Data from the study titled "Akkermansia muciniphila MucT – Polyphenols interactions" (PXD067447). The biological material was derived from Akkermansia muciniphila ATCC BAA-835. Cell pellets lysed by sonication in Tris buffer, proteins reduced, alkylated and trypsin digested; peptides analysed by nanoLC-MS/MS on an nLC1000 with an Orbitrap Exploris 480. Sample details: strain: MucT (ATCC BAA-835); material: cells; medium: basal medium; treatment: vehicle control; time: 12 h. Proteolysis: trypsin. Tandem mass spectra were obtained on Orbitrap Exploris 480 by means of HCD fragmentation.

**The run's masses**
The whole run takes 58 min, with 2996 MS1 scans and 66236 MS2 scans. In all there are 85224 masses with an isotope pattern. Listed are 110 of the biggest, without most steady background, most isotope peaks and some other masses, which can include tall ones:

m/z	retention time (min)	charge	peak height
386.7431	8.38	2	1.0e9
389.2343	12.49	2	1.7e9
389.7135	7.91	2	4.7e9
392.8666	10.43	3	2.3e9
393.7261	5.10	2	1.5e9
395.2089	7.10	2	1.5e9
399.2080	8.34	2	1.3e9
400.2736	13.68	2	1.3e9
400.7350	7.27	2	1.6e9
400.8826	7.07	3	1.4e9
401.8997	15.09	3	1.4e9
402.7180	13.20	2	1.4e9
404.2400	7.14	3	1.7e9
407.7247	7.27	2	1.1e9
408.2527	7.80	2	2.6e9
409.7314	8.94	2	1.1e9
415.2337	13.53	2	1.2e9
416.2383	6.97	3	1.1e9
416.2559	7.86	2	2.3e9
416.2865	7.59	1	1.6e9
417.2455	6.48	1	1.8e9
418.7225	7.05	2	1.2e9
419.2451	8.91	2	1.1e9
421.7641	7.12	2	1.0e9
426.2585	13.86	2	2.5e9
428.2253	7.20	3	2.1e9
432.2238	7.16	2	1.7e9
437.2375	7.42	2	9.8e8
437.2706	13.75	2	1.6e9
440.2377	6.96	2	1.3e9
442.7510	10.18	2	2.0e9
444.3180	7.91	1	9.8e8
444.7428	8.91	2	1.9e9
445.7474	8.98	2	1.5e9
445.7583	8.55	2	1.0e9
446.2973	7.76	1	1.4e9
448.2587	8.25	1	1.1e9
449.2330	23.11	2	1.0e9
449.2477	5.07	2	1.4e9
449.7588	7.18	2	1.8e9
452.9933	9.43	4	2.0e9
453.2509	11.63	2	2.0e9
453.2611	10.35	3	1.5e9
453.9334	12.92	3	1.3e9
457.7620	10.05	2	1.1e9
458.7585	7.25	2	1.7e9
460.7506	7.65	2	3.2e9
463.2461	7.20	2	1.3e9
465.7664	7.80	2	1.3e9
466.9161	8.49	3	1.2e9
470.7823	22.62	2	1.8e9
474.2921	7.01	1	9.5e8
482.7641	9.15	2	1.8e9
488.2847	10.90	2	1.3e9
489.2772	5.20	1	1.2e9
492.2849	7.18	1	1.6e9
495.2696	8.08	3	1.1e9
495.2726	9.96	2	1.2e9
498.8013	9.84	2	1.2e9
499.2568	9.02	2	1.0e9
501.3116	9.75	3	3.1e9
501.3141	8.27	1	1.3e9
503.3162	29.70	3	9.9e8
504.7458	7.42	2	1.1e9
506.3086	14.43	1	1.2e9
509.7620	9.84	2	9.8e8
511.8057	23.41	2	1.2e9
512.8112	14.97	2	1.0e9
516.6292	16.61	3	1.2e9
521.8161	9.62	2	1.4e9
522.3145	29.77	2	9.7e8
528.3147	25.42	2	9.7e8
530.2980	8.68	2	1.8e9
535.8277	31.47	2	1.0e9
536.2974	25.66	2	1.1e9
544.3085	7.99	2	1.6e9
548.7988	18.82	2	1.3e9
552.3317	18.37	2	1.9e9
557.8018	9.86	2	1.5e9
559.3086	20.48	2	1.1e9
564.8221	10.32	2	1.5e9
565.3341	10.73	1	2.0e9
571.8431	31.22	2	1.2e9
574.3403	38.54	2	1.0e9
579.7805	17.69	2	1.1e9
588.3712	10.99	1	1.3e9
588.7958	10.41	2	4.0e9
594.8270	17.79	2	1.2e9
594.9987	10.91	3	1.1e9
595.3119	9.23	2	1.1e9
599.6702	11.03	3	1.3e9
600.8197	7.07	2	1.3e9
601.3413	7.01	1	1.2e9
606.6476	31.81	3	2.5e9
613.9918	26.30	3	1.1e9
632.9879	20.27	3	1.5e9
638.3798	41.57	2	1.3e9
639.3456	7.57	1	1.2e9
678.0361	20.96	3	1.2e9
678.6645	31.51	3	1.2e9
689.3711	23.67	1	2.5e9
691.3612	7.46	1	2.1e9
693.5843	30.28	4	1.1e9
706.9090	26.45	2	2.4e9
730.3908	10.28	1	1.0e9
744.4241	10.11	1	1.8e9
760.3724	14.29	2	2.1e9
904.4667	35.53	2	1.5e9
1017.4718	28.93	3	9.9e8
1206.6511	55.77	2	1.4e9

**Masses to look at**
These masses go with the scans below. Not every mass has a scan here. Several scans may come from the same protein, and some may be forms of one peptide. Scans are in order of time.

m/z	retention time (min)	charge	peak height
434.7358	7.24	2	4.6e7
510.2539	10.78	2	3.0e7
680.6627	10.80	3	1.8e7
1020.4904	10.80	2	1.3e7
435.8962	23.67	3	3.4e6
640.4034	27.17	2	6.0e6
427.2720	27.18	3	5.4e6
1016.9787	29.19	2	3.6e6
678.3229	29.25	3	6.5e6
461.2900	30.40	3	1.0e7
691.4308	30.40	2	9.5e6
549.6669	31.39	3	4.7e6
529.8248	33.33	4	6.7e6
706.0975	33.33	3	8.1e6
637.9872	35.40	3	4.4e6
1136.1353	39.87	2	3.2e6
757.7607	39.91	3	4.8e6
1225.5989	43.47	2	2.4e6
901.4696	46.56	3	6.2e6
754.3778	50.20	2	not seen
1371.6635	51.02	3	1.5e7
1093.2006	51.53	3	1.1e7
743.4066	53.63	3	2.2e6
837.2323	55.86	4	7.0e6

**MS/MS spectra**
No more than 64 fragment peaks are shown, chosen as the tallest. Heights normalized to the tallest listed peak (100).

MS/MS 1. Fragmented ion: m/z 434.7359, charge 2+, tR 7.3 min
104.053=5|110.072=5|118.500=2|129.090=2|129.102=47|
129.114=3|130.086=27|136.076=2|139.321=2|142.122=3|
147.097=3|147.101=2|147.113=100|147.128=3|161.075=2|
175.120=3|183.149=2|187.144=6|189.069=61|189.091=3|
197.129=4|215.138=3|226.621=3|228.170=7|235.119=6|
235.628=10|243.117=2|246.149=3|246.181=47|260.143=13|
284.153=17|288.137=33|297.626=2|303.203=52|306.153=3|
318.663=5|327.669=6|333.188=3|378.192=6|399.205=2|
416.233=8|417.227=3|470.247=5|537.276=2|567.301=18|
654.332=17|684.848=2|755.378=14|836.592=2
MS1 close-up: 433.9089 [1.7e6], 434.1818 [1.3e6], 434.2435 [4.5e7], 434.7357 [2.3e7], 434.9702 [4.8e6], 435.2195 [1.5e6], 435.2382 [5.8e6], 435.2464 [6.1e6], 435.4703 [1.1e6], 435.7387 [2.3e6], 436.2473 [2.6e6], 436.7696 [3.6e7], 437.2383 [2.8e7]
Peptide: ITSPHTGR
Certainty: 0.99
Other candidates: none close
Explained peaks: {"immonium H": 110.072, "immonium R": 129.114, "y1": 175.120, "a2": 187.144, "b2-H2O": 197.129, "b2": 215.138, "y4-H2O++": 226.621, "y4++": 235.628, "y5++": 284.153, "y6-H2O++": 318.663, "y6++": 327.669, "y3": 333.188, "y7++": 378.192, "y4": 470.247, "y5": 567.301, "y6": 654.332, "y7": 755.378}

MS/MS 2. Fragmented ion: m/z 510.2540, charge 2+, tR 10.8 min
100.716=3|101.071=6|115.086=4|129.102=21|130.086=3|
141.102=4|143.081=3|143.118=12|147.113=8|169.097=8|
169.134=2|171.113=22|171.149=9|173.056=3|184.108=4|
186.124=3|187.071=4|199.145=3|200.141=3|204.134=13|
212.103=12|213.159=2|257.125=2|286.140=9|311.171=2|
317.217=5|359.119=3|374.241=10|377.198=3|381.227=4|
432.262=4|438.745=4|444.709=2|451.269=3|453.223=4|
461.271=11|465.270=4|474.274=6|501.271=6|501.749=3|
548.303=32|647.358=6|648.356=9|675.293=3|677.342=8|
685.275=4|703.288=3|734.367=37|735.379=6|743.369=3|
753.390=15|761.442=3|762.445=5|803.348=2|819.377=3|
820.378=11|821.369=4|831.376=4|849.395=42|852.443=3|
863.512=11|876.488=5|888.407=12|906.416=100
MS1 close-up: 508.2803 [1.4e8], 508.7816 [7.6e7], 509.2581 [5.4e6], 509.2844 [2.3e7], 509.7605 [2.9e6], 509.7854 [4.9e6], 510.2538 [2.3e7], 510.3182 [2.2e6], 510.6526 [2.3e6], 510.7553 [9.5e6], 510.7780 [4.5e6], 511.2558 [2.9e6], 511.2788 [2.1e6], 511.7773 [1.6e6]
Peptide: DGK[Acetyl]ESSGKAV
Certainty: 0.90
Other candidates: none close
Explained peaks: {"immonium K(ac)": 143.118, "y2-H2O": 171.113, "b2": 173.056, "y3": 317.217, "y4": 374.241, "y5": 461.271, "y6": 548.303, "a7": 675.293, "y7": 677.342, "b7-H2O": 685.275, "b7": 703.288, "b8": 831.376}

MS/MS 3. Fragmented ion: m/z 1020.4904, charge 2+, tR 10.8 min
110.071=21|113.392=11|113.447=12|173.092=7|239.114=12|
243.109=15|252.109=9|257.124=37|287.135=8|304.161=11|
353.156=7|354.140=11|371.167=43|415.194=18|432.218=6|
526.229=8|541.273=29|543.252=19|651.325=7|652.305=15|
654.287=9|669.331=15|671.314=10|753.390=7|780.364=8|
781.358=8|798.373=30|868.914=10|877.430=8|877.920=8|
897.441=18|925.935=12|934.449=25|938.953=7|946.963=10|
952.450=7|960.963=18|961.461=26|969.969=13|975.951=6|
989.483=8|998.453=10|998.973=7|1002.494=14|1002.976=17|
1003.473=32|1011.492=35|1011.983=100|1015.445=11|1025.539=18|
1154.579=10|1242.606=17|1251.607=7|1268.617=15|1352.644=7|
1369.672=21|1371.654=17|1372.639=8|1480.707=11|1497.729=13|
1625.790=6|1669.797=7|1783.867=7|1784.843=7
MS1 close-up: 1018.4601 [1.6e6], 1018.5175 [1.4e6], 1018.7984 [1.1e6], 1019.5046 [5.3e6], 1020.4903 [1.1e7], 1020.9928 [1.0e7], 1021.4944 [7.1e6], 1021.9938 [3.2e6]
Peptide: TANQQQTNEKVEQGINHT
Certainty: 0.99
Other candidates: none close
Explained peaks: {"immonium H": 110.071, "b2": 173.092, "y2-H2O": 239.114, "internal-NQ": 243.109, "internal-NH": 252.109, "y2": 257.124, "b3": 287.135, "y3-H2O": 353.156, "y3-NH3": 354.140, "y3": 371.167, "b4": 415.194, "b5-NH3": 526.229, "y5": 541.273, "b5": 543.252, "y6-H2O": 651.325, "y6-NH3": 652.305, "b6-NH3": 654.287, "y6": 669.331, "b6": 671.314, "y7-H2O": 780.364, "y7": 798.373, "y15-NH3++": 868.914, "y15++": 877.430, "y8": 897.441, "y16-NH3++": 925.935, "y16++": 934.449, "b17-NH3++": 952.450, "b17++": 960.963, "y17-NH3++": 961.461, "y17++": 969.969, "p-H2O++": 1011.492, "p-NH3++": 1011.983, "b9": 1015.445, "y9": 1025.539, "y10": 1154.579, "b11": 1242.606, "y11-NH3": 1251.607, "y11": 1268.617, "y12-NH3": 1352.644, "y12": 1369.672, "b12": 1371.654, "y13-NH3": 1480.707, "y13": 1497.729, "y14": 1625.790, "b16": 1783.867}

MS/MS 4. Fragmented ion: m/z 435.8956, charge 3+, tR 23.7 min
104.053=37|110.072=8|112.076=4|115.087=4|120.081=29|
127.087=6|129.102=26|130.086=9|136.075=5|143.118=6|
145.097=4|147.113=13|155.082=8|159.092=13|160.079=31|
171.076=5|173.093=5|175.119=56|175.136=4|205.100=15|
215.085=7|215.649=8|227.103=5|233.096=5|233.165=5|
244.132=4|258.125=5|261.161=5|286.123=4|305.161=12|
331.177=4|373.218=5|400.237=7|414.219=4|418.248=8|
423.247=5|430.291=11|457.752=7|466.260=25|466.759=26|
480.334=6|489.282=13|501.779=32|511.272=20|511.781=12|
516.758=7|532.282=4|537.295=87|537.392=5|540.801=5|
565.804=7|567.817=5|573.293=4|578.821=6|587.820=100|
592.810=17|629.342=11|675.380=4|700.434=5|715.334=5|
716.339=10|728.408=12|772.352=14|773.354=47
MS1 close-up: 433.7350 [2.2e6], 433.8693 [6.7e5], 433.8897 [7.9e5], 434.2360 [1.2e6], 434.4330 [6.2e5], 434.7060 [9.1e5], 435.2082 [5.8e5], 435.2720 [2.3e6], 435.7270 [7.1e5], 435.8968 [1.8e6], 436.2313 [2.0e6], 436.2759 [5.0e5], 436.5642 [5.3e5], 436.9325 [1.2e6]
Peptide: MTAAWVTDRVR
Certainty: 0.99
Other candidates: none close
Explained peaks: {"immonium M": 104.053, "internal-TA-CO": 145.097, "internal-TA-H2O": 155.082, "immonium W": 159.092, "internal-TA": 173.093, "y1": 175.119, "a2": 205.100, "b2-H2O": 215.085, "y3++": 215.649, "b2": 233.096, "internal-TAA": 244.132, "internal-AW": 258.125, "b3-H2O": 286.123, "y6++": 373.218, "y3": 430.291, "y7-NH3++": 457.752, "y7++": 466.260, "y7++ isotope": 466.759, "y8++": 501.779, "b9++": 516.758, "y9++": 537.295, "y10-H2O++": 578.821, "y10++": 587.820, "y5-NH3": 629.342, "y6-NH3": 728.408}

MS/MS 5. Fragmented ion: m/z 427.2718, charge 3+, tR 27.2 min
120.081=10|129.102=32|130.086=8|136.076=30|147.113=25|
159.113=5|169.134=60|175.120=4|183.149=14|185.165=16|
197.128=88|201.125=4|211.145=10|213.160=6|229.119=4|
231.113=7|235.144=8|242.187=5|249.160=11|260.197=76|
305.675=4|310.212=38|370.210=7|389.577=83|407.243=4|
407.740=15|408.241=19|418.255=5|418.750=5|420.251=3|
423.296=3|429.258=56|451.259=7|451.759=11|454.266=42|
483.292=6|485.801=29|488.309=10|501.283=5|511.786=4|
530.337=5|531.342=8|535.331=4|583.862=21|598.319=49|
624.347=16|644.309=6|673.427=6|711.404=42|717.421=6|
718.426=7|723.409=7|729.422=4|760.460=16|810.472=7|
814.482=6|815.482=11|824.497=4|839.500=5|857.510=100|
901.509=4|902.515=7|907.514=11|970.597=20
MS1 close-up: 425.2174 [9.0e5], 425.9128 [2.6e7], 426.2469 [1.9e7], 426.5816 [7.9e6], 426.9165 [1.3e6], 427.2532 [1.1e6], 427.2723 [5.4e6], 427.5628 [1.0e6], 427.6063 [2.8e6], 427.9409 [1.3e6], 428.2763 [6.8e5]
Peptide: IPVLPSGKLDIK
Certainty: 0.99
Other candidates: none close
Explained peaks: {"y1-H2O": 129.102, "y1-NH3": 130.086, "y1": 147.113, "a2": 183.149, "b2": 211.145, "y2-H2O": 242.187, "y2": 260.197, "b3": 310.212, "internal-PSGK": 370.210, "y11+++": 389.577, "y8-H2O++": 420.251, "b4": 423.296, "y8++": 429.258, "internal-PSGKL": 483.292, "y9++": 485.801, "y4": 488.309, "y10++": 535.331, "y11++": 583.862, "internal-PSGKLD": 598.319, "y6": 673.427, "y7": 760.460, "y8-H2O": 839.500, "y8": 857.510, "y9": 970.597}

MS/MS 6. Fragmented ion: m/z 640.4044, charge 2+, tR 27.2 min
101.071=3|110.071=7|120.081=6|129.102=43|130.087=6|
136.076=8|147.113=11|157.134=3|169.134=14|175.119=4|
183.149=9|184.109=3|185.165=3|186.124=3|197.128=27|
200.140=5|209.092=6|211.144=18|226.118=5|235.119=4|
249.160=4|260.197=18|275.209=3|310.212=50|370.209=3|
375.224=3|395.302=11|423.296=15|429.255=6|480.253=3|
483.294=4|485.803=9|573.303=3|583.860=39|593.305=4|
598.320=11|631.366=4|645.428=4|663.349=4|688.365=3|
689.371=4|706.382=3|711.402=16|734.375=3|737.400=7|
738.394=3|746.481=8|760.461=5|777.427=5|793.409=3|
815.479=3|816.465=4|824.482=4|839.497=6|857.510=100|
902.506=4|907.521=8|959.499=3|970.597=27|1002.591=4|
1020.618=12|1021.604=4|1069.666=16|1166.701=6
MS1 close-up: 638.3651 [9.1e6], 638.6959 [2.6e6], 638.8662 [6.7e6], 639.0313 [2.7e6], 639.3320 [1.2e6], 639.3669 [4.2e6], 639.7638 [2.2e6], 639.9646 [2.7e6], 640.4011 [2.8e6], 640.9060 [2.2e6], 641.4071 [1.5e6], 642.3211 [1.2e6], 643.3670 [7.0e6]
The same neutral mass as scan 5, at another charge and at about the same time. Shared peaks include scan 5's y1, y2, y7, y8, y8++, y9, y9++ and y11++.
Peptide: IPVLPSGKLDIK
Certainty: 0.99
Other candidates: none close
Explained peaks: {"y1-H2O": 129.102, "y1-NH3": 130.087, "y1": 147.113, "internal-PV-CO": 169.134, "a2": 183.149, "internal-GK": 186.124, "internal-PV": 197.128, "b2": 211.144, "y2": 260.197, "b3": 310.212, "internal-PSGK": 370.209, "y3": 375.224, "a4": 395.302, "b4": 423.296, "y8++": 429.255, "internal-PSGKL": 483.294, "y9++": 485.803, "y11++": 583.860, "internal-PSGKLD": 598.320, "y7": 760.461, "y8-H2O": 839.497, "y8": 857.510, "y9": 970.597, "b10-H2O": 1002.591, "b10": 1020.618, "y10": 1069.666}

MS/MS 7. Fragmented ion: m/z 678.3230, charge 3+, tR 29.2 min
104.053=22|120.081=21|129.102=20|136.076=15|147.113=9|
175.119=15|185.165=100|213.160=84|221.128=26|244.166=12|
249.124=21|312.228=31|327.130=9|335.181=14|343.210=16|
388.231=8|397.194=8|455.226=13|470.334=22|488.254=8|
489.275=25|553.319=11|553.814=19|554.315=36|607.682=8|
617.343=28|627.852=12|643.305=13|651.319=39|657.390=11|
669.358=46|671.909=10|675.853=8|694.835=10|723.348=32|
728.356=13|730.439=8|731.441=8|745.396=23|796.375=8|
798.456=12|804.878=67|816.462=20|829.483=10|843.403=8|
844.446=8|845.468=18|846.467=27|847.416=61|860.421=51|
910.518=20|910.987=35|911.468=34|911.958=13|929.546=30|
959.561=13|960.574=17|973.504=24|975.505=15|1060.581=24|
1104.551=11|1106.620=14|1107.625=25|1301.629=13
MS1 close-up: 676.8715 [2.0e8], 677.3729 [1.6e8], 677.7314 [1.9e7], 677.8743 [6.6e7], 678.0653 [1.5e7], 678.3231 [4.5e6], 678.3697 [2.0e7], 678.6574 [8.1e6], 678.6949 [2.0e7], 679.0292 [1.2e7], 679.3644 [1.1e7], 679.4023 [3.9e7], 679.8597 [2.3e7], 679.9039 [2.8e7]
Peptide: MNFHLSFTTGNNPEQAPK
Certainty: 0.60
Other candidates: none close
Explained peaks: {"immonium M": 104.053, "immonium F": 120.081, "y1-H2O": 129.102, "y1": 147.113, "y2": 244.166, "y6++": 335.181, "b5": 643.305, "y6": 669.358}
Probably co-isolated: VIVIYGSPNDKPFMEPAR (3+), giving y1 175.119, b2 213.160, b3 312.228, y3 343.210, b8 829.483, y7 847.416, y8 975.505, y11 1301.629

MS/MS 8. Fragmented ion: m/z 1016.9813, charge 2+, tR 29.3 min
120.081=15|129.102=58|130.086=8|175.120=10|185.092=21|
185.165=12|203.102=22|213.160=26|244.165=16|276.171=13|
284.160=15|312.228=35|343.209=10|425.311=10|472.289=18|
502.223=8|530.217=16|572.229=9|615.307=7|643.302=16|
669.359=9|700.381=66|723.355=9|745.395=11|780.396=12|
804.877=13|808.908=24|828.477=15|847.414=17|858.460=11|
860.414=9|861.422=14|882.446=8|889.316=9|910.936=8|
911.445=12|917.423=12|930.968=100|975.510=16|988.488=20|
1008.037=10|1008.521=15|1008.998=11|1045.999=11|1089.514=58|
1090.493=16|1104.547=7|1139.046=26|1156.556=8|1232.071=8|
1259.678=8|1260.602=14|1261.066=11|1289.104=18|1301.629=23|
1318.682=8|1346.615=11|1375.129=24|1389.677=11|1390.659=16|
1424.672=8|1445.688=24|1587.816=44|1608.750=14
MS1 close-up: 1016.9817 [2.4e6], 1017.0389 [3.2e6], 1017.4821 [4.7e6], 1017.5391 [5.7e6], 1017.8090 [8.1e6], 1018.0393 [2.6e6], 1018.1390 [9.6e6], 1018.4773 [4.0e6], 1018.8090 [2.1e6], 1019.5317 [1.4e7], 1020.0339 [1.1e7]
Peptide: MNFHLSFTTGNNPEQAPK
Certainty: 0.90
Other candidates: none close
Explained peaks: {"immonium F": 120.081, "y1-H2O": 129.102, "y1-NH3": 130.086, "y2": 244.165, "a4": 502.223, "b4": 530.217, "a5": 615.307, "b5": 643.302, "y6": 669.359, "y11": 1156.556, "y13": 1390.659}
Probably co-isolated: VIVIYGSPNDKPFMEPAR (2+), giving y1 175.120, b2 213.160, b3 312.228, y3 343.209, b4 425.311, y7 847.414, y8 975.510, y11 1301.629, y13 1445.688, y14 1608.750

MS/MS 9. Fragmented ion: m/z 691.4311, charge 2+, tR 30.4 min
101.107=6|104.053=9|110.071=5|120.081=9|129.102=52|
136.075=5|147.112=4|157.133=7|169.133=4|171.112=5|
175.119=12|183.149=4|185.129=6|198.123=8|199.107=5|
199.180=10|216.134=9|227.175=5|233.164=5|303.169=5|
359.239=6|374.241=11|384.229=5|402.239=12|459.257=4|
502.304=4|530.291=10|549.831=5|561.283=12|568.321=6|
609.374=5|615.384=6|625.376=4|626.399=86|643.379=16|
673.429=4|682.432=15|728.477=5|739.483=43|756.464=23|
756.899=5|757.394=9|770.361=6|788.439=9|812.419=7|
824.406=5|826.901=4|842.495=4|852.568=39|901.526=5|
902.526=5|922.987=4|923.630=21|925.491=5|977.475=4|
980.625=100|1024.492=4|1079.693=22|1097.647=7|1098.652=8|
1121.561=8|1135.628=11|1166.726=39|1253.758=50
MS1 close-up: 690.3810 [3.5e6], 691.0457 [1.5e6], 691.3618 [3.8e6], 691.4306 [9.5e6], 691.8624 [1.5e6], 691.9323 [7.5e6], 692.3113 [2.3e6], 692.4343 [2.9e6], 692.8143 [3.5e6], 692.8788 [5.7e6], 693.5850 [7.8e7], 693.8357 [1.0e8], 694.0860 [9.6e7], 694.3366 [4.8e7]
Peptide: KSSVGALLPGIAIR
Certainty: 0.99
Other candidates: none close
Explained peaks: {"a1": 101.107, "internal-AL-CO": 157.133, "internal-GI": 171.112, "y1": 175.119, "internal-AL": 185.129, "b2-H2O": 198.123, "b2-NH3": 199.107, "internal-LL-CO": 199.180, "b2": 216.134, "internal-LL": 227.175, "b3": 303.169, "y3": 359.239, "a4": 374.241, "b4": 402.239, "b5": 459.257, "b6": 530.291, "y6-NH3": 609.374, "a7": 615.384, "y6": 626.399, "b7": 643.379, "y7": 739.483, "b8": 756.464, "y8": 852.568, "y10": 980.625, "y11": 1079.693, "y12": 1166.726, "y13": 1253.758}

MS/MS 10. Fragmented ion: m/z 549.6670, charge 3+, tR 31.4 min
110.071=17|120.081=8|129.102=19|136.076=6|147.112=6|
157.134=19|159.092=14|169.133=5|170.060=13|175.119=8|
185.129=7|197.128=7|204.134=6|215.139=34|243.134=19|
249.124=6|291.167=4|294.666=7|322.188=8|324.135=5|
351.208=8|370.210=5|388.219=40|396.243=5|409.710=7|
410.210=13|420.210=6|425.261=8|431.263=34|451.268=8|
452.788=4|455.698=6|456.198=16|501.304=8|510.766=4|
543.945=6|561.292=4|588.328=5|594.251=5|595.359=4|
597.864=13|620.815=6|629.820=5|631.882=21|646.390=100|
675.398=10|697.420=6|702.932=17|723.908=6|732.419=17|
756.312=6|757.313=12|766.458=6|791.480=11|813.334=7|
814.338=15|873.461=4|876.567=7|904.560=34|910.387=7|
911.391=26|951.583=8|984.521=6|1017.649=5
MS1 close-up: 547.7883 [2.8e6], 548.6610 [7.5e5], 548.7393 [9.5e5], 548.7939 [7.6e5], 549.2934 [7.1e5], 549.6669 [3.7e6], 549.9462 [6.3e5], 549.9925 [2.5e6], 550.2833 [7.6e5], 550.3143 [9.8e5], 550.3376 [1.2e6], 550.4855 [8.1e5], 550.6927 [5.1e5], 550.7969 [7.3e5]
Peptide: EIIPVERIPVLPSGK
Certainty: 0.99
Other candidates: none close
Explained peaks: {"y1-H2O": 129.102, "y1": 147.112, "y2": 204.134, "a2": 215.139, "b2": 243.134, "y3": 291.167, "y4-H2O": 370.210, "y4": 388.219, "y12+++": 431.263, "y5": 501.304, "internal-PVERI": 595.359, "y11++": 597.864, "y12++": 646.390, "y7": 697.420, "y13++": 702.932}

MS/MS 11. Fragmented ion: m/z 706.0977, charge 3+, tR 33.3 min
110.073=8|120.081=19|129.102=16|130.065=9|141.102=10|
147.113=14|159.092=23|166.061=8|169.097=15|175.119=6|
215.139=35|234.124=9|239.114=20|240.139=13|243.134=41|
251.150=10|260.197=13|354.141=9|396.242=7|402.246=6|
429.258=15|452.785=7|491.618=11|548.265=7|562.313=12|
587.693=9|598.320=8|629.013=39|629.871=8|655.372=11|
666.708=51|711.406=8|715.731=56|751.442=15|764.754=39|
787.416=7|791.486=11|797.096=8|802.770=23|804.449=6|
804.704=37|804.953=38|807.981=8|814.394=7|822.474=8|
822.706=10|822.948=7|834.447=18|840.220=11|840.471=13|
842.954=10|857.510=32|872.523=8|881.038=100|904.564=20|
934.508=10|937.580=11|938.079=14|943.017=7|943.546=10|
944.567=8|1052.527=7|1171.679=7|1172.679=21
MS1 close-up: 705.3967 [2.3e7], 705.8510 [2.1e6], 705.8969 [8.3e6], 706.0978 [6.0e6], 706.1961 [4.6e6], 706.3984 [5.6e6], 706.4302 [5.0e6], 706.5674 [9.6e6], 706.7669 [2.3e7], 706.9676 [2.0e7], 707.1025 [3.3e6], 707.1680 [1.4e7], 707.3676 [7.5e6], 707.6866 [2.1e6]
Relative to scan 10, this peptide measures about 469.29 Da heavier. Shared peaks include scan 10's b2 and y1. Moved by the same mass, divided by the ion's charge: that scan's y4 to 857.510 (y8 here), y12++ to 881.038 (y16++ here), y12+++ to 587.693 (y16+++ here), y13++ to 937.580 (y17++ here).
Peptide: EIIPVERIPVLPSGKLDIK
Certainty: 0.90
Other candidates: none close
Explained peaks: {"y1-H2O": 129.102, "y1": 147.113, "a2": 215.139, "b2": 243.134, "y2": 260.197, "y8++": 429.258, "y16+++": 587.693, "internal-PSGKLD": 598.320, "y8": 857.510, "y16-NH3++": 872.523, "y16++": 881.038, "y17++": 937.580, "y17++ isotope": 938.079}

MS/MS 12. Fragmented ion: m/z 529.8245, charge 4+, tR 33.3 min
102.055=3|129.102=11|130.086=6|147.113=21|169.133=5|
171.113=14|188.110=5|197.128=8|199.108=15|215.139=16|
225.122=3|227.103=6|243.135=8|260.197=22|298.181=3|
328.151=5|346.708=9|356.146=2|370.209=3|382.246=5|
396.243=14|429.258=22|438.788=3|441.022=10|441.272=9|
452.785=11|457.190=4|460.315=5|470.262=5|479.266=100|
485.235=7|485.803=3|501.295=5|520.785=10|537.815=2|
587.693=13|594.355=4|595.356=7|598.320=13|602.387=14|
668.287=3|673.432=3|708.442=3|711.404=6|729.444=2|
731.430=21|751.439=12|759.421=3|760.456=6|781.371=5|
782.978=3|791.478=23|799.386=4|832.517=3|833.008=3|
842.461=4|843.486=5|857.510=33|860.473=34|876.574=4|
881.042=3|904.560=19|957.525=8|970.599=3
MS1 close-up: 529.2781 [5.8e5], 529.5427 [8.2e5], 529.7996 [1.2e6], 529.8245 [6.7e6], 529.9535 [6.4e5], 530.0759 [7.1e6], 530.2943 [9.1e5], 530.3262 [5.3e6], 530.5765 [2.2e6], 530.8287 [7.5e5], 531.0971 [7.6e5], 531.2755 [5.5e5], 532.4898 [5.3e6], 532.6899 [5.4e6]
The same neutral mass as scan 11, at another charge and at about the same time. Shared peaks include scan 11's b2, y1, y2, y8, y8++, y16++ and y16+++.
Peptide: EIIPVERIPVLPSGKLDIK
Certainty: 0.99
Other candidates: none close
Explained peaks: {"a1": 102.055, "y1-H2O": 129.102, "y1-NH3": 130.086, "y1": 147.113, "a2": 215.139, "b2-H2O": 225.122, "b2": 243.135, "y2": 260.197, "internal-PSGK": 370.209, "y8++": 429.258, "y16++++": 441.022, "y16++++ isotope": 441.272, "y9++": 485.803, "y16+++": 587.693, "internal-PVERI": 595.356, "internal-PSGKLD": 598.320, "y6": 673.432, "y7": 760.456, "y14++": 782.978, "y15++": 832.517, "y8": 857.510, "y16++": 881.042, "y9": 970.599}

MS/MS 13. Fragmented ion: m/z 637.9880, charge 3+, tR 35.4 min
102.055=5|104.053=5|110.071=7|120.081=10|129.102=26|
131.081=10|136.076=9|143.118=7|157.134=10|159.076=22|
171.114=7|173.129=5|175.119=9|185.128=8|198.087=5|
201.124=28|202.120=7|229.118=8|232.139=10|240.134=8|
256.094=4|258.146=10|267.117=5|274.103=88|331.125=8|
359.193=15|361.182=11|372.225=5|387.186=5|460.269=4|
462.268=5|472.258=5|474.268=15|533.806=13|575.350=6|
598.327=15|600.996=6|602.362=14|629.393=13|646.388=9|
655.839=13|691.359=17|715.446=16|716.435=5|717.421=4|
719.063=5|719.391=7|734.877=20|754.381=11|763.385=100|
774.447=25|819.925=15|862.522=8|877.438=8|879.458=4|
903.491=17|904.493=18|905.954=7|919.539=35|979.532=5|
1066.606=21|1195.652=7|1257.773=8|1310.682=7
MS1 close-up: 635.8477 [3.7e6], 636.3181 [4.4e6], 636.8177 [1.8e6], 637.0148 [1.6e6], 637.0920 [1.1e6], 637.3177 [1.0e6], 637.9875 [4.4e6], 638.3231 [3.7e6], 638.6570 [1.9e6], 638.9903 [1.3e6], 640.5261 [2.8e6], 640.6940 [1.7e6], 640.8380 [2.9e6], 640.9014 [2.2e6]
Peptide: TGDIGSADEFGFLKIEGR
Certainty: 0.99
Other candidates: none close
Explained peaks: {"immonium E": 102.055, "immonium F": 120.081, "a2": 131.081, "internal-IG-CO": 143.118, "b2": 159.076, "internal-IG": 171.114, "y1": 175.119, "internal-DI-CO": 201.124, "internal-DI": 229.118, "y2": 232.139, "internal-IGS-H2O": 240.134, "b3-H2O": 256.094, "internal-IGS": 258.146, "b3": 274.103, "internal-GSAD": 331.125, "a4": 359.193, "y3": 361.182, "b4": 387.186, "y8++": 460.269, "y4": 474.268, "y9++": 533.806, "y10++": 598.327, "y5": 602.362, "y11++": 655.839, "y12++": 691.359, "y6": 715.446, "y13++": 734.877, "y14-H2O++": 754.381, "y14++": 763.385, "y15++": 819.925, "y7": 862.522, "y16++": 877.438, "y17++": 905.954, "y8": 919.539, "y9": 1066.606, "y10": 1195.652, "y11": 1310.682}

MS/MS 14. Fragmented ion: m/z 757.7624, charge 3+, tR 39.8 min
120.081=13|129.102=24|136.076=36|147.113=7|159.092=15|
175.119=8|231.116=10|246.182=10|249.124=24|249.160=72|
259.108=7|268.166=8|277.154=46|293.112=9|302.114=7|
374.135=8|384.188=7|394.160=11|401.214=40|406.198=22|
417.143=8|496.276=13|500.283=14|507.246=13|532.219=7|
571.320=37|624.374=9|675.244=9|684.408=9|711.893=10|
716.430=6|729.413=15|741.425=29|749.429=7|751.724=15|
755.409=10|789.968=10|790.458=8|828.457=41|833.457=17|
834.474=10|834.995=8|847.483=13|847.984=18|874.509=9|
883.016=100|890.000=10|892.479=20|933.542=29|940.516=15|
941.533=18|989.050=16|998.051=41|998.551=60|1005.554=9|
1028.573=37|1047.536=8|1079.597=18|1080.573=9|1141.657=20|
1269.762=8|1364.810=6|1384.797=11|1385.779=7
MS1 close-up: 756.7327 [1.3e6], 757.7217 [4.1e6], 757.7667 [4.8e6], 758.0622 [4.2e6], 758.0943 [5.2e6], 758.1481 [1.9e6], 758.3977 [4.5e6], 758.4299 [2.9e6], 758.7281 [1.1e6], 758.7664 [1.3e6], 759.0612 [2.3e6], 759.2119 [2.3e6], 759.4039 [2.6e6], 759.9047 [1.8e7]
Peptide: IYETPGLLDKLSLSGIAVPER
Certainty: 0.99
Other candidates: none close
Explained peaks: {"immonium Y": 136.076, "y1": 175.119, "a2": 249.160, "internal-PGL": 268.166, "b2": 277.154, "internal-YE": 293.112, "y3-NH3": 384.188, "internal-YET": 394.160, "y3": 401.214, "b3": 406.198, "internal-PGLLD": 496.276, "y4": 500.283, "b4": 507.246, "y5": 571.320, "internal-PGLLDK": 624.374, "y6": 684.408, "y7": 741.425, "y14++": 749.429, "y8": 828.457, "y17-NH3++": 874.509, "y17++": 883.016, "y18++": 933.542, "y9": 941.533, "y19-H2O++": 989.050, "y19++": 998.051, "y19++ isotope": 998.551, "y10": 1028.573, "y20++": 1079.597, "y11": 1141.657, "y12": 1269.762}

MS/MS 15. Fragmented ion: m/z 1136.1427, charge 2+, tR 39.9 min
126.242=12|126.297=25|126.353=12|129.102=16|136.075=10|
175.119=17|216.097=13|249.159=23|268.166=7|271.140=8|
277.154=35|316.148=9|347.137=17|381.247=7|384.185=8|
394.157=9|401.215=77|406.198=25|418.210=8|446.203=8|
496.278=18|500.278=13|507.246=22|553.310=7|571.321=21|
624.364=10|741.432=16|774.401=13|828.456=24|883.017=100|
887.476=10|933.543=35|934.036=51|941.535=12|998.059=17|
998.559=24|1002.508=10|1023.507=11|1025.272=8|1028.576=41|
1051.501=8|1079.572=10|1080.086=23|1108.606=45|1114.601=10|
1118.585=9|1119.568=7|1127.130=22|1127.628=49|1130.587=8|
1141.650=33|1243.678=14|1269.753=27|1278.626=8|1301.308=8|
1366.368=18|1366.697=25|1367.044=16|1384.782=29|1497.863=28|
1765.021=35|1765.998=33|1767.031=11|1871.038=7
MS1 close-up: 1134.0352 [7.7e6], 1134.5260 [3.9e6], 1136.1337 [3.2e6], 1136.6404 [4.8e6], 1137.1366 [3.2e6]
The same neutral mass as scan 14, in a different charge state and at about the same time. Shared peaks include scan 14's y9, y10, y11, y12, y17++, y18++, y19++ and y20++.
Peptide: IYETPGLLDKLSLSGIAVPER
Certainty: 0.90
Other candidates: none close
Explained peaks: {"immonium Y": 136.075, "y1": 175.119, "a2": 249.159, "internal-PGL": 268.166, "b2": 277.154, "internal-PGLL": 381.247, "y3-NH3": 384.185, "internal-YET": 394.157, "y3": 401.215, "b3": 406.198, "internal-PGLLD": 496.278, "y4": 500.278, "b4": 507.246, "y5-H2O": 553.310, "y5": 571.321, "y7": 741.432, "b7": 774.401, "y8": 828.456, "y17++": 883.017, "b8": 887.476, "y18++": 933.543, "y18++ isotope": 934.036, "y9": 941.535, "y19++": 998.059, "y19++ isotope": 998.559, "b9": 1002.508, "y10": 1028.576, "y20++": 1079.572, "p-H2O++": 1127.130, "p-NH3++": 1127.628, "b10": 1130.587, "y11": 1141.650, "b11": 1243.678, "y12": 1269.753, "y13": 1384.782, "y14": 1497.863, "y17": 1765.021, "b18": 1871.038}

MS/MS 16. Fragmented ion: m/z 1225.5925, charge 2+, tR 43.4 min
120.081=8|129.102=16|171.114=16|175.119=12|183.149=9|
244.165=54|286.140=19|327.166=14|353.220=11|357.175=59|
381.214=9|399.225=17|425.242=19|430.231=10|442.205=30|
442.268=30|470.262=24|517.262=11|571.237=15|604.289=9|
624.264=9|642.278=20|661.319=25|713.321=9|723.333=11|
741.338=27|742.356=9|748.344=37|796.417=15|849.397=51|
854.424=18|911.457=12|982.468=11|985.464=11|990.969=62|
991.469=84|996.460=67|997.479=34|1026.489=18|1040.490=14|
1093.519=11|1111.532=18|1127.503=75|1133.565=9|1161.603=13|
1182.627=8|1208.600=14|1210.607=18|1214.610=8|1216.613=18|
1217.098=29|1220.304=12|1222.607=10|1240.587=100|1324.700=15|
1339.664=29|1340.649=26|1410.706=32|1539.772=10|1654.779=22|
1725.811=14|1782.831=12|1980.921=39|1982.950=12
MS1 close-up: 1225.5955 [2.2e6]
Peptide: LGLDAPTGADEAVLMFTSGSSGEPK
Certainty: 0.98
Other candidates: none close
Explained peaks: {"immonium F": 120.081, "y1-H2O": 129.102, "b2": 171.114, "y2": 244.165, "internal-GLD": 286.140, "internal-APTG": 327.166, "internal-GLDA": 357.175, "b4-H2O": 381.214, "b4": 399.225, "y4": 430.231, "a5": 442.268, "b5": 470.262, "y5": 517.262, "internal-PTGADE": 571.237, "y6": 604.289, "y7": 661.319, "y8": 748.344, "b9": 796.417, "y9": 849.397, "b10": 911.457, "y20-NH3++": 982.468, "y20++": 990.969, "y20++ isotope": 991.469, "y10": 996.460, "y21++": 1026.489, "b11": 1040.490, "b12-H2O": 1093.519, "b12": 1111.532, "y11": 1127.503, "b13": 1210.607, "p-NH3++": 1217.098, "y12": 1240.587, "y13": 1339.664, "y14": 1410.706, "y16": 1654.779, "y17": 1725.811, "y18": 1782.831, "y20": 1980.921}

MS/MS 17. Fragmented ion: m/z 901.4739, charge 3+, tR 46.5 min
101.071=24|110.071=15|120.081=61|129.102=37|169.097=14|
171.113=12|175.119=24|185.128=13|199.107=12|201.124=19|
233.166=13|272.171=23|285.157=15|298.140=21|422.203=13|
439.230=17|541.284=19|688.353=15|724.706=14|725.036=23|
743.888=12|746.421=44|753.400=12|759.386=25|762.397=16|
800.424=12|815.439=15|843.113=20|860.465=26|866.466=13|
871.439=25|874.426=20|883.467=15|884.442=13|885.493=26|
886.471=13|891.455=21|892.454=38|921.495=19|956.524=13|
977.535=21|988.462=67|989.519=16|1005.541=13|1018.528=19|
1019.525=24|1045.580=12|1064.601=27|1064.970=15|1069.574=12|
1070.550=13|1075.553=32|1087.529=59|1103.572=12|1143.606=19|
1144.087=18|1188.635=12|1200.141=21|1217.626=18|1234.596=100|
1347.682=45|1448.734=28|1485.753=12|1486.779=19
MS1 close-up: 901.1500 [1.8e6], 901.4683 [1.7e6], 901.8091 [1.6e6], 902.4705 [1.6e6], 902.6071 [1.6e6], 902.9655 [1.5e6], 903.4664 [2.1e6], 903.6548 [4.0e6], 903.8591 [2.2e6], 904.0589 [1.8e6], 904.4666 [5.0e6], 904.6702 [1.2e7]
Peptide: VVPLGSSQGMIFPAELSQNPDLFVR via the M+1 peak
Certainty: 0.90
Other candidates: none close
Explained peaks: {"immonium Q": 101.071, "immonium F": 120.081, "y1": 175.119, "y6": 746.421, "y7": 860.465, "b11": 1069.574, "y9": 1075.553, "y10": 1188.635}

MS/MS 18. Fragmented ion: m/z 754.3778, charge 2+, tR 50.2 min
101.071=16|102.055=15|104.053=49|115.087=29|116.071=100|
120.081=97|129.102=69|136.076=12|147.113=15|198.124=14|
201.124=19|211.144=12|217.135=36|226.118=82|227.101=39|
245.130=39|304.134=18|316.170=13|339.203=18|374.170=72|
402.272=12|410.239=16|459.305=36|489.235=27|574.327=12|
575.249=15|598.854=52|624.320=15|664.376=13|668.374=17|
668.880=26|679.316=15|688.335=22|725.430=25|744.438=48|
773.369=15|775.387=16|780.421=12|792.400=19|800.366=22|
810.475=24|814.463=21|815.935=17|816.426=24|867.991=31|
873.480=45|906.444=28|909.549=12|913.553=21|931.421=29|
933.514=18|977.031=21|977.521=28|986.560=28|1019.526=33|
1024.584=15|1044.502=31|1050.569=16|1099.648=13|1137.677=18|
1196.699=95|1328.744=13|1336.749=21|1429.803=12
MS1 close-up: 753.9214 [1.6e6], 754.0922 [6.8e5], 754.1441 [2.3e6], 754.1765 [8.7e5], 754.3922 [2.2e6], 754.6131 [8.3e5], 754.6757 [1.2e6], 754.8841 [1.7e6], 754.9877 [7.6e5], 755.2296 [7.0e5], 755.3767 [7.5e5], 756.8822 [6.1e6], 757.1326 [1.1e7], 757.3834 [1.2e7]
Peptide: MLAYEALNIPFEP
Certainty: 0.99
Other candidates: none close
Explained peaks: {"immonium E": 102.055, "immonium M": 104.053, "y1": 116.071, "immonium F": 120.081, "immonium Y": 136.076, "a2": 217.135, "y2-H2O": 227.101, "b2": 245.130, "b3": 316.170, "y3-H2O": 374.170, "y4": 489.235, "b6": 679.316, "b7": 792.400, "b8": 906.444, "b9": 1019.526}
Probably co-isolated: DLQKEEGMLPQIAMTMPLLEGLDGVRK (4+), giving y1 147.113, y4 459.305, y7 744.438, y8 873.480, b8 931.421, y9 986.560, b9 1044.502, y10 1099.648, y11 1196.699

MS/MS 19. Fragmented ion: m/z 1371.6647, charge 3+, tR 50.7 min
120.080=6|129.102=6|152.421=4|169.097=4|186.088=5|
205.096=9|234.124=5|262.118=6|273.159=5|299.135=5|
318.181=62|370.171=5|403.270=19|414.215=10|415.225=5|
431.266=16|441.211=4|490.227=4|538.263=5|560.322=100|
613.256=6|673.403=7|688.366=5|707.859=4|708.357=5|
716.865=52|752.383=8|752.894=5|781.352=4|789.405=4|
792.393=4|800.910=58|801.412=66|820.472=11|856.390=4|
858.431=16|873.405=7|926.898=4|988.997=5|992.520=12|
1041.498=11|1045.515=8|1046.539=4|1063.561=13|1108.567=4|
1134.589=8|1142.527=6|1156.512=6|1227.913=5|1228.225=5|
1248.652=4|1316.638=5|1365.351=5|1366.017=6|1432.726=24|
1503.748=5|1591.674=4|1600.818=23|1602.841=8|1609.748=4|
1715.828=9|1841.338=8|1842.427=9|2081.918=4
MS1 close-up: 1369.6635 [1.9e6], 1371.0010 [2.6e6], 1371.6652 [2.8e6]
Peptide: FGIIPCEGYGLTEASPVCSVNFIDPAPSNAAGDFIPGMKK
Certainty: 0.90
Other candidates: none close
Explained peaks: {"immonium F": 120.080, "y1-H2O": 129.102, "internal-PA": 169.097, "internal-NA": 186.088, "b2": 205.096, "internal-NF-CO": 234.124, "internal-NF": 262.118, "internal-PSN": 299.135, "b3": 318.181, "internal-APSN": 370.171, "a4": 403.270, "internal-PGMK": 414.215, "b4": 431.266, "internal-PSNAA": 441.211, "internal-NFID": 490.227, "internal-PAPSNA": 538.263, "y5": 560.322, "y6": 673.403, "y14-H2O++": 707.859, "y14-NH3++": 708.357, "y14++": 716.865, "y15++": 752.383, "y16-NH3++": 792.393, "y16++": 800.910, "y16++ isotope": 801.412, "y7": 820.472, "y17++": 858.431, "y9": 992.520, "y20++": 1045.515, "y10-NH3": 1046.539, "y10": 1063.561, "y11": 1134.589, "y12": 1248.652, "y14": 1432.726, "y15": 1503.748, "y16": 1600.818, "y17": 1715.828}

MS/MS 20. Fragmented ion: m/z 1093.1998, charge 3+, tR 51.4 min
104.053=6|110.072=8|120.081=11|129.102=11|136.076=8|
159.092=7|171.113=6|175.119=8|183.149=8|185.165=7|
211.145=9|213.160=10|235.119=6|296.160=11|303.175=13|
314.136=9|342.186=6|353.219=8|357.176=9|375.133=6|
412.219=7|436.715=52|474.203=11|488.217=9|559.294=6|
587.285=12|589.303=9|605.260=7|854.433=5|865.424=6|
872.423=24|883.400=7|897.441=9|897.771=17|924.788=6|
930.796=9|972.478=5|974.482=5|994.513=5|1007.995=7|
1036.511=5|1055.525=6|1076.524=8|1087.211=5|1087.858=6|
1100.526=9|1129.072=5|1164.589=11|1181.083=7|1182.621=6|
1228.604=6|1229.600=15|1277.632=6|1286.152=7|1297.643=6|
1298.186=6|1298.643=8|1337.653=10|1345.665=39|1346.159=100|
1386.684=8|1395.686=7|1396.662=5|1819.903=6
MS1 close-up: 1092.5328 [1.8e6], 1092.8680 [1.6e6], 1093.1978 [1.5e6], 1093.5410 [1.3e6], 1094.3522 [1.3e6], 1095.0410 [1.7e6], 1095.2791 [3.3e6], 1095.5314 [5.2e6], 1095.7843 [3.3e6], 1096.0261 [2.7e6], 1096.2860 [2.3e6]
Peptide: IGGEMVPHEALEAAIMNIWN[Deamidated]LDPADEERR
Certainty: 0.40
Other candidates: IGGEMVPHEALEAAIMN[Deamidated]IWNLDPADEERR [0.20]; IGGEMVPHEALEAAIMNIWNLDPADEERR via the M+1 peak [0.20]
Explained peaks, taking the likeliest candidate: {"immonium M": 104.053, "immonium H": 110.072, "immonium W": 159.092, "b2": 171.113, "y1": 175.119, "internal-PH": 235.119, "b4": 357.176, "internal-GGEM": 375.133, "y7++": 436.715, "b5": 488.217, "a6": 559.294, "b6": 587.285, "y4": 589.303, "y7": 872.423, "y16++": 972.478, "y17++": 1007.995, "y9": 1100.526, "y20++": 1164.589, "y22++": 1297.643, "y23-NH3++": 1337.653, "y23++": 1346.159, "y24-H2O++": 1386.684, "y24++": 1395.686}

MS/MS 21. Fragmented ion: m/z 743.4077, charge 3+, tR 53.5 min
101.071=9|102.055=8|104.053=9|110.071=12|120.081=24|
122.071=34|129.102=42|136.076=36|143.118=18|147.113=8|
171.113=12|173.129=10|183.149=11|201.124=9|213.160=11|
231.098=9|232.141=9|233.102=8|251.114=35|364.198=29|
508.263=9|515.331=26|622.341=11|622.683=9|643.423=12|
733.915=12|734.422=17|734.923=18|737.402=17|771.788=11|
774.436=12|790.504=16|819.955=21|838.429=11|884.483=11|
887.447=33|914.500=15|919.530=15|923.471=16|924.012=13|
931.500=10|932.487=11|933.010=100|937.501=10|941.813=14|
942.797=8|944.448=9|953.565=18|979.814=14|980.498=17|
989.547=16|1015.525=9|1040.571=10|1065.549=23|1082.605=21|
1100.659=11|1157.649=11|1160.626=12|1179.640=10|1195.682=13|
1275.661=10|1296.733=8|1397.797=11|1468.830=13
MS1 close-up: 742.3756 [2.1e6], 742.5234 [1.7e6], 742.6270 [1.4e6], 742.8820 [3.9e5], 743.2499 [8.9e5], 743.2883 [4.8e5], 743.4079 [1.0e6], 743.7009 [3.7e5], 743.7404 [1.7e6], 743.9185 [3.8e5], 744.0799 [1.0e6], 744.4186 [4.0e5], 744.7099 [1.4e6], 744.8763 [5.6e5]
Peptide: no confident match

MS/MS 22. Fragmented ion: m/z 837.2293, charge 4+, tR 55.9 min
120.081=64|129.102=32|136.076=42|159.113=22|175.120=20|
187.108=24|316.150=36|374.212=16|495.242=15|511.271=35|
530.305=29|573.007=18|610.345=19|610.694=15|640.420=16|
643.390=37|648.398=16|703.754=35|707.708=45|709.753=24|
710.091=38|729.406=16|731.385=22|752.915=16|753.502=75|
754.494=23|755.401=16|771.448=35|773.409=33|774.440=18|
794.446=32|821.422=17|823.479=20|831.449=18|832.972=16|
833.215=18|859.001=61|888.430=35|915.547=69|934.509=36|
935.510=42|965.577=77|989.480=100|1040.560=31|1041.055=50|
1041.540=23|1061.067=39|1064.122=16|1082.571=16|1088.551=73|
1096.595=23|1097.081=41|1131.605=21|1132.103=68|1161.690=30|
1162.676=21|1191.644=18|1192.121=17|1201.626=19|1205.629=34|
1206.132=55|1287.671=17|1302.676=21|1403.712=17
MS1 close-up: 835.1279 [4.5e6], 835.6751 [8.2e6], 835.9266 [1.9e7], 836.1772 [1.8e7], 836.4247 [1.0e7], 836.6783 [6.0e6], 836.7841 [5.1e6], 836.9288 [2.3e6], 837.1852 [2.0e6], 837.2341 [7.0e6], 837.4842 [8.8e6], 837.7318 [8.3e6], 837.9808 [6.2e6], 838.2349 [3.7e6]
Peptide: RIAVVTIPDPVKGEAVALLTTLVTDYVHQAR
Certainty: 0.99
Other candidates: none close
Explained peaks: {"immonium Y": 136.076, "y1": 175.120, "internal-VTD": 316.150, "y3": 374.212, "y8++": 495.242, "y4": 511.271, "b17+++": 573.007, "y5": 610.345, "b18+++": 610.694, "b6": 640.420, "b19+++": 648.398, "b7": 753.502, "y6": 773.409, "y22+++": 794.446, "b16++": 823.479, "p-NH3++++": 832.972, "b17++": 859.001, "y7": 888.430, "b18++": 915.547, "b9": 965.577, "y8": 989.480, "b21-H2O++": 1064.122, "y9": 1088.551, "b11": 1161.690, "y10": 1201.626, "y11": 1302.676, "y12": 1403.712}

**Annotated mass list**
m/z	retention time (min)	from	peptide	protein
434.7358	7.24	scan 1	ITSPHTGR	AMP-dependent synthetase and ligase (B2UMI2)
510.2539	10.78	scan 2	DGK[Acetyl]ESSGKAV	a variant or close relative of lgt
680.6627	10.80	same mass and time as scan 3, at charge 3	TANQQQTNEKVEQGINHT	Uncharacterized protein (B2UKR4)
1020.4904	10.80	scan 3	TANQQQTNEKVEQGINHT	Uncharacterized protein (B2UKR4)
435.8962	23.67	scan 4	MTAAWVTDRVR	lgt
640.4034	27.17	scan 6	IPVLPSGKLDIK	AMP-dependent synthetase and ligase (B2UMI2)
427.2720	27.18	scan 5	IPVLPSGKLDIK	AMP-dependent synthetase and ligase (B2UMI2)
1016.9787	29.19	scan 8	MNFHLSFTTGNNPEQAPK	Uncharacterized protein (B2UKR4)
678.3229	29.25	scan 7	MNFHLSFTTGNNPEQAPK (uncertain)	Uncharacterized protein (B2UKR4), if the peptide is right
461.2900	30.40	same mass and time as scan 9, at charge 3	KSSVGALLPGIAIR	AMP-dependent synthetase and ligase (B2UMI2)
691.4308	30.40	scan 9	KSSVGALLPGIAIR	AMP-dependent synthetase and ligase (B2UMI2)
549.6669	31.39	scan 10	EIIPVERIPVLPSGK	AMP-dependent synthetase and ligase (B2UMI2)
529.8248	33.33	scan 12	EIIPVERIPVLPSGKLDIK	AMP-dependent synthetase and ligase (B2UMI2)
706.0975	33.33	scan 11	EIIPVERIPVLPSGKLDIK	AMP-dependent synthetase and ligase (B2UMI2)
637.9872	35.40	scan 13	TGDIGSADEFGFLKIEGR	AMP-dependent synthetase and ligase (B2UMI2)
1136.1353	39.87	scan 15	IYETPGLLDKLSLSGIAVPER	lgt
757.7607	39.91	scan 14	IYETPGLLDKLSLSGIAVPER	lgt
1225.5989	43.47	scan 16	LGLDAPTGADEAVLMFTSGSSGEPK	AMP-dependent synthetase and ligase (B2UMI2)
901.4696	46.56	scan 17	VVPLGSSQGMIFPAELSQNPDLFVR via the M+1 peak	lgt
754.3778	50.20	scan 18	MLAYEALNIPFEP	AMP-dependent synthetase and ligase (B2UMI2)
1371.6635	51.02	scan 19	FGIIPCEGYGLTEASPVCSVNFIDPAPSNAAGDFIPGMKK	AMP-dependent synthetase and ligase (B2UMI2)
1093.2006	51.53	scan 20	IGGEMVPHEALEAAIMNIWN[Deamidated]LDPADEERR (modification uncertain)	AMP-dependent synthetase and ligase (B2UMI2)
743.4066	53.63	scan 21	unlabelled	-
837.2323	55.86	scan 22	RIAVVTIPDPVKGEAVALLTTLVTDYVHQAR	AMP-dependent synthetase and ligase (B2UMI2)

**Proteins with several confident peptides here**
- Scans 1, 5, 6, 9, 10, 11, 12, 13, 16, 18, 19, 20 and 22: 11 peptides of AMP-dependent synthetase and ligase (Amuc_1720, B2UMI2). These scans cover residues 339-363, 485-545, 584-601, 608-666, 686-704 and 708-720 of its 720 residues.
- Scans 2, 4, 14, 15 and 17: 4 peptides of Phosphatidylglycerol--prolipoprotein diacylglyceryl transferase (lgt, B2UR45) or of its close relatives.
- Scans 3 and 8: 2 peptides of Uncharacterized protein (Amuc_1363, B2UKR4). These scans cover residues 1-18 and 181-198 of its 198 residues. Scan 7 may belong here too.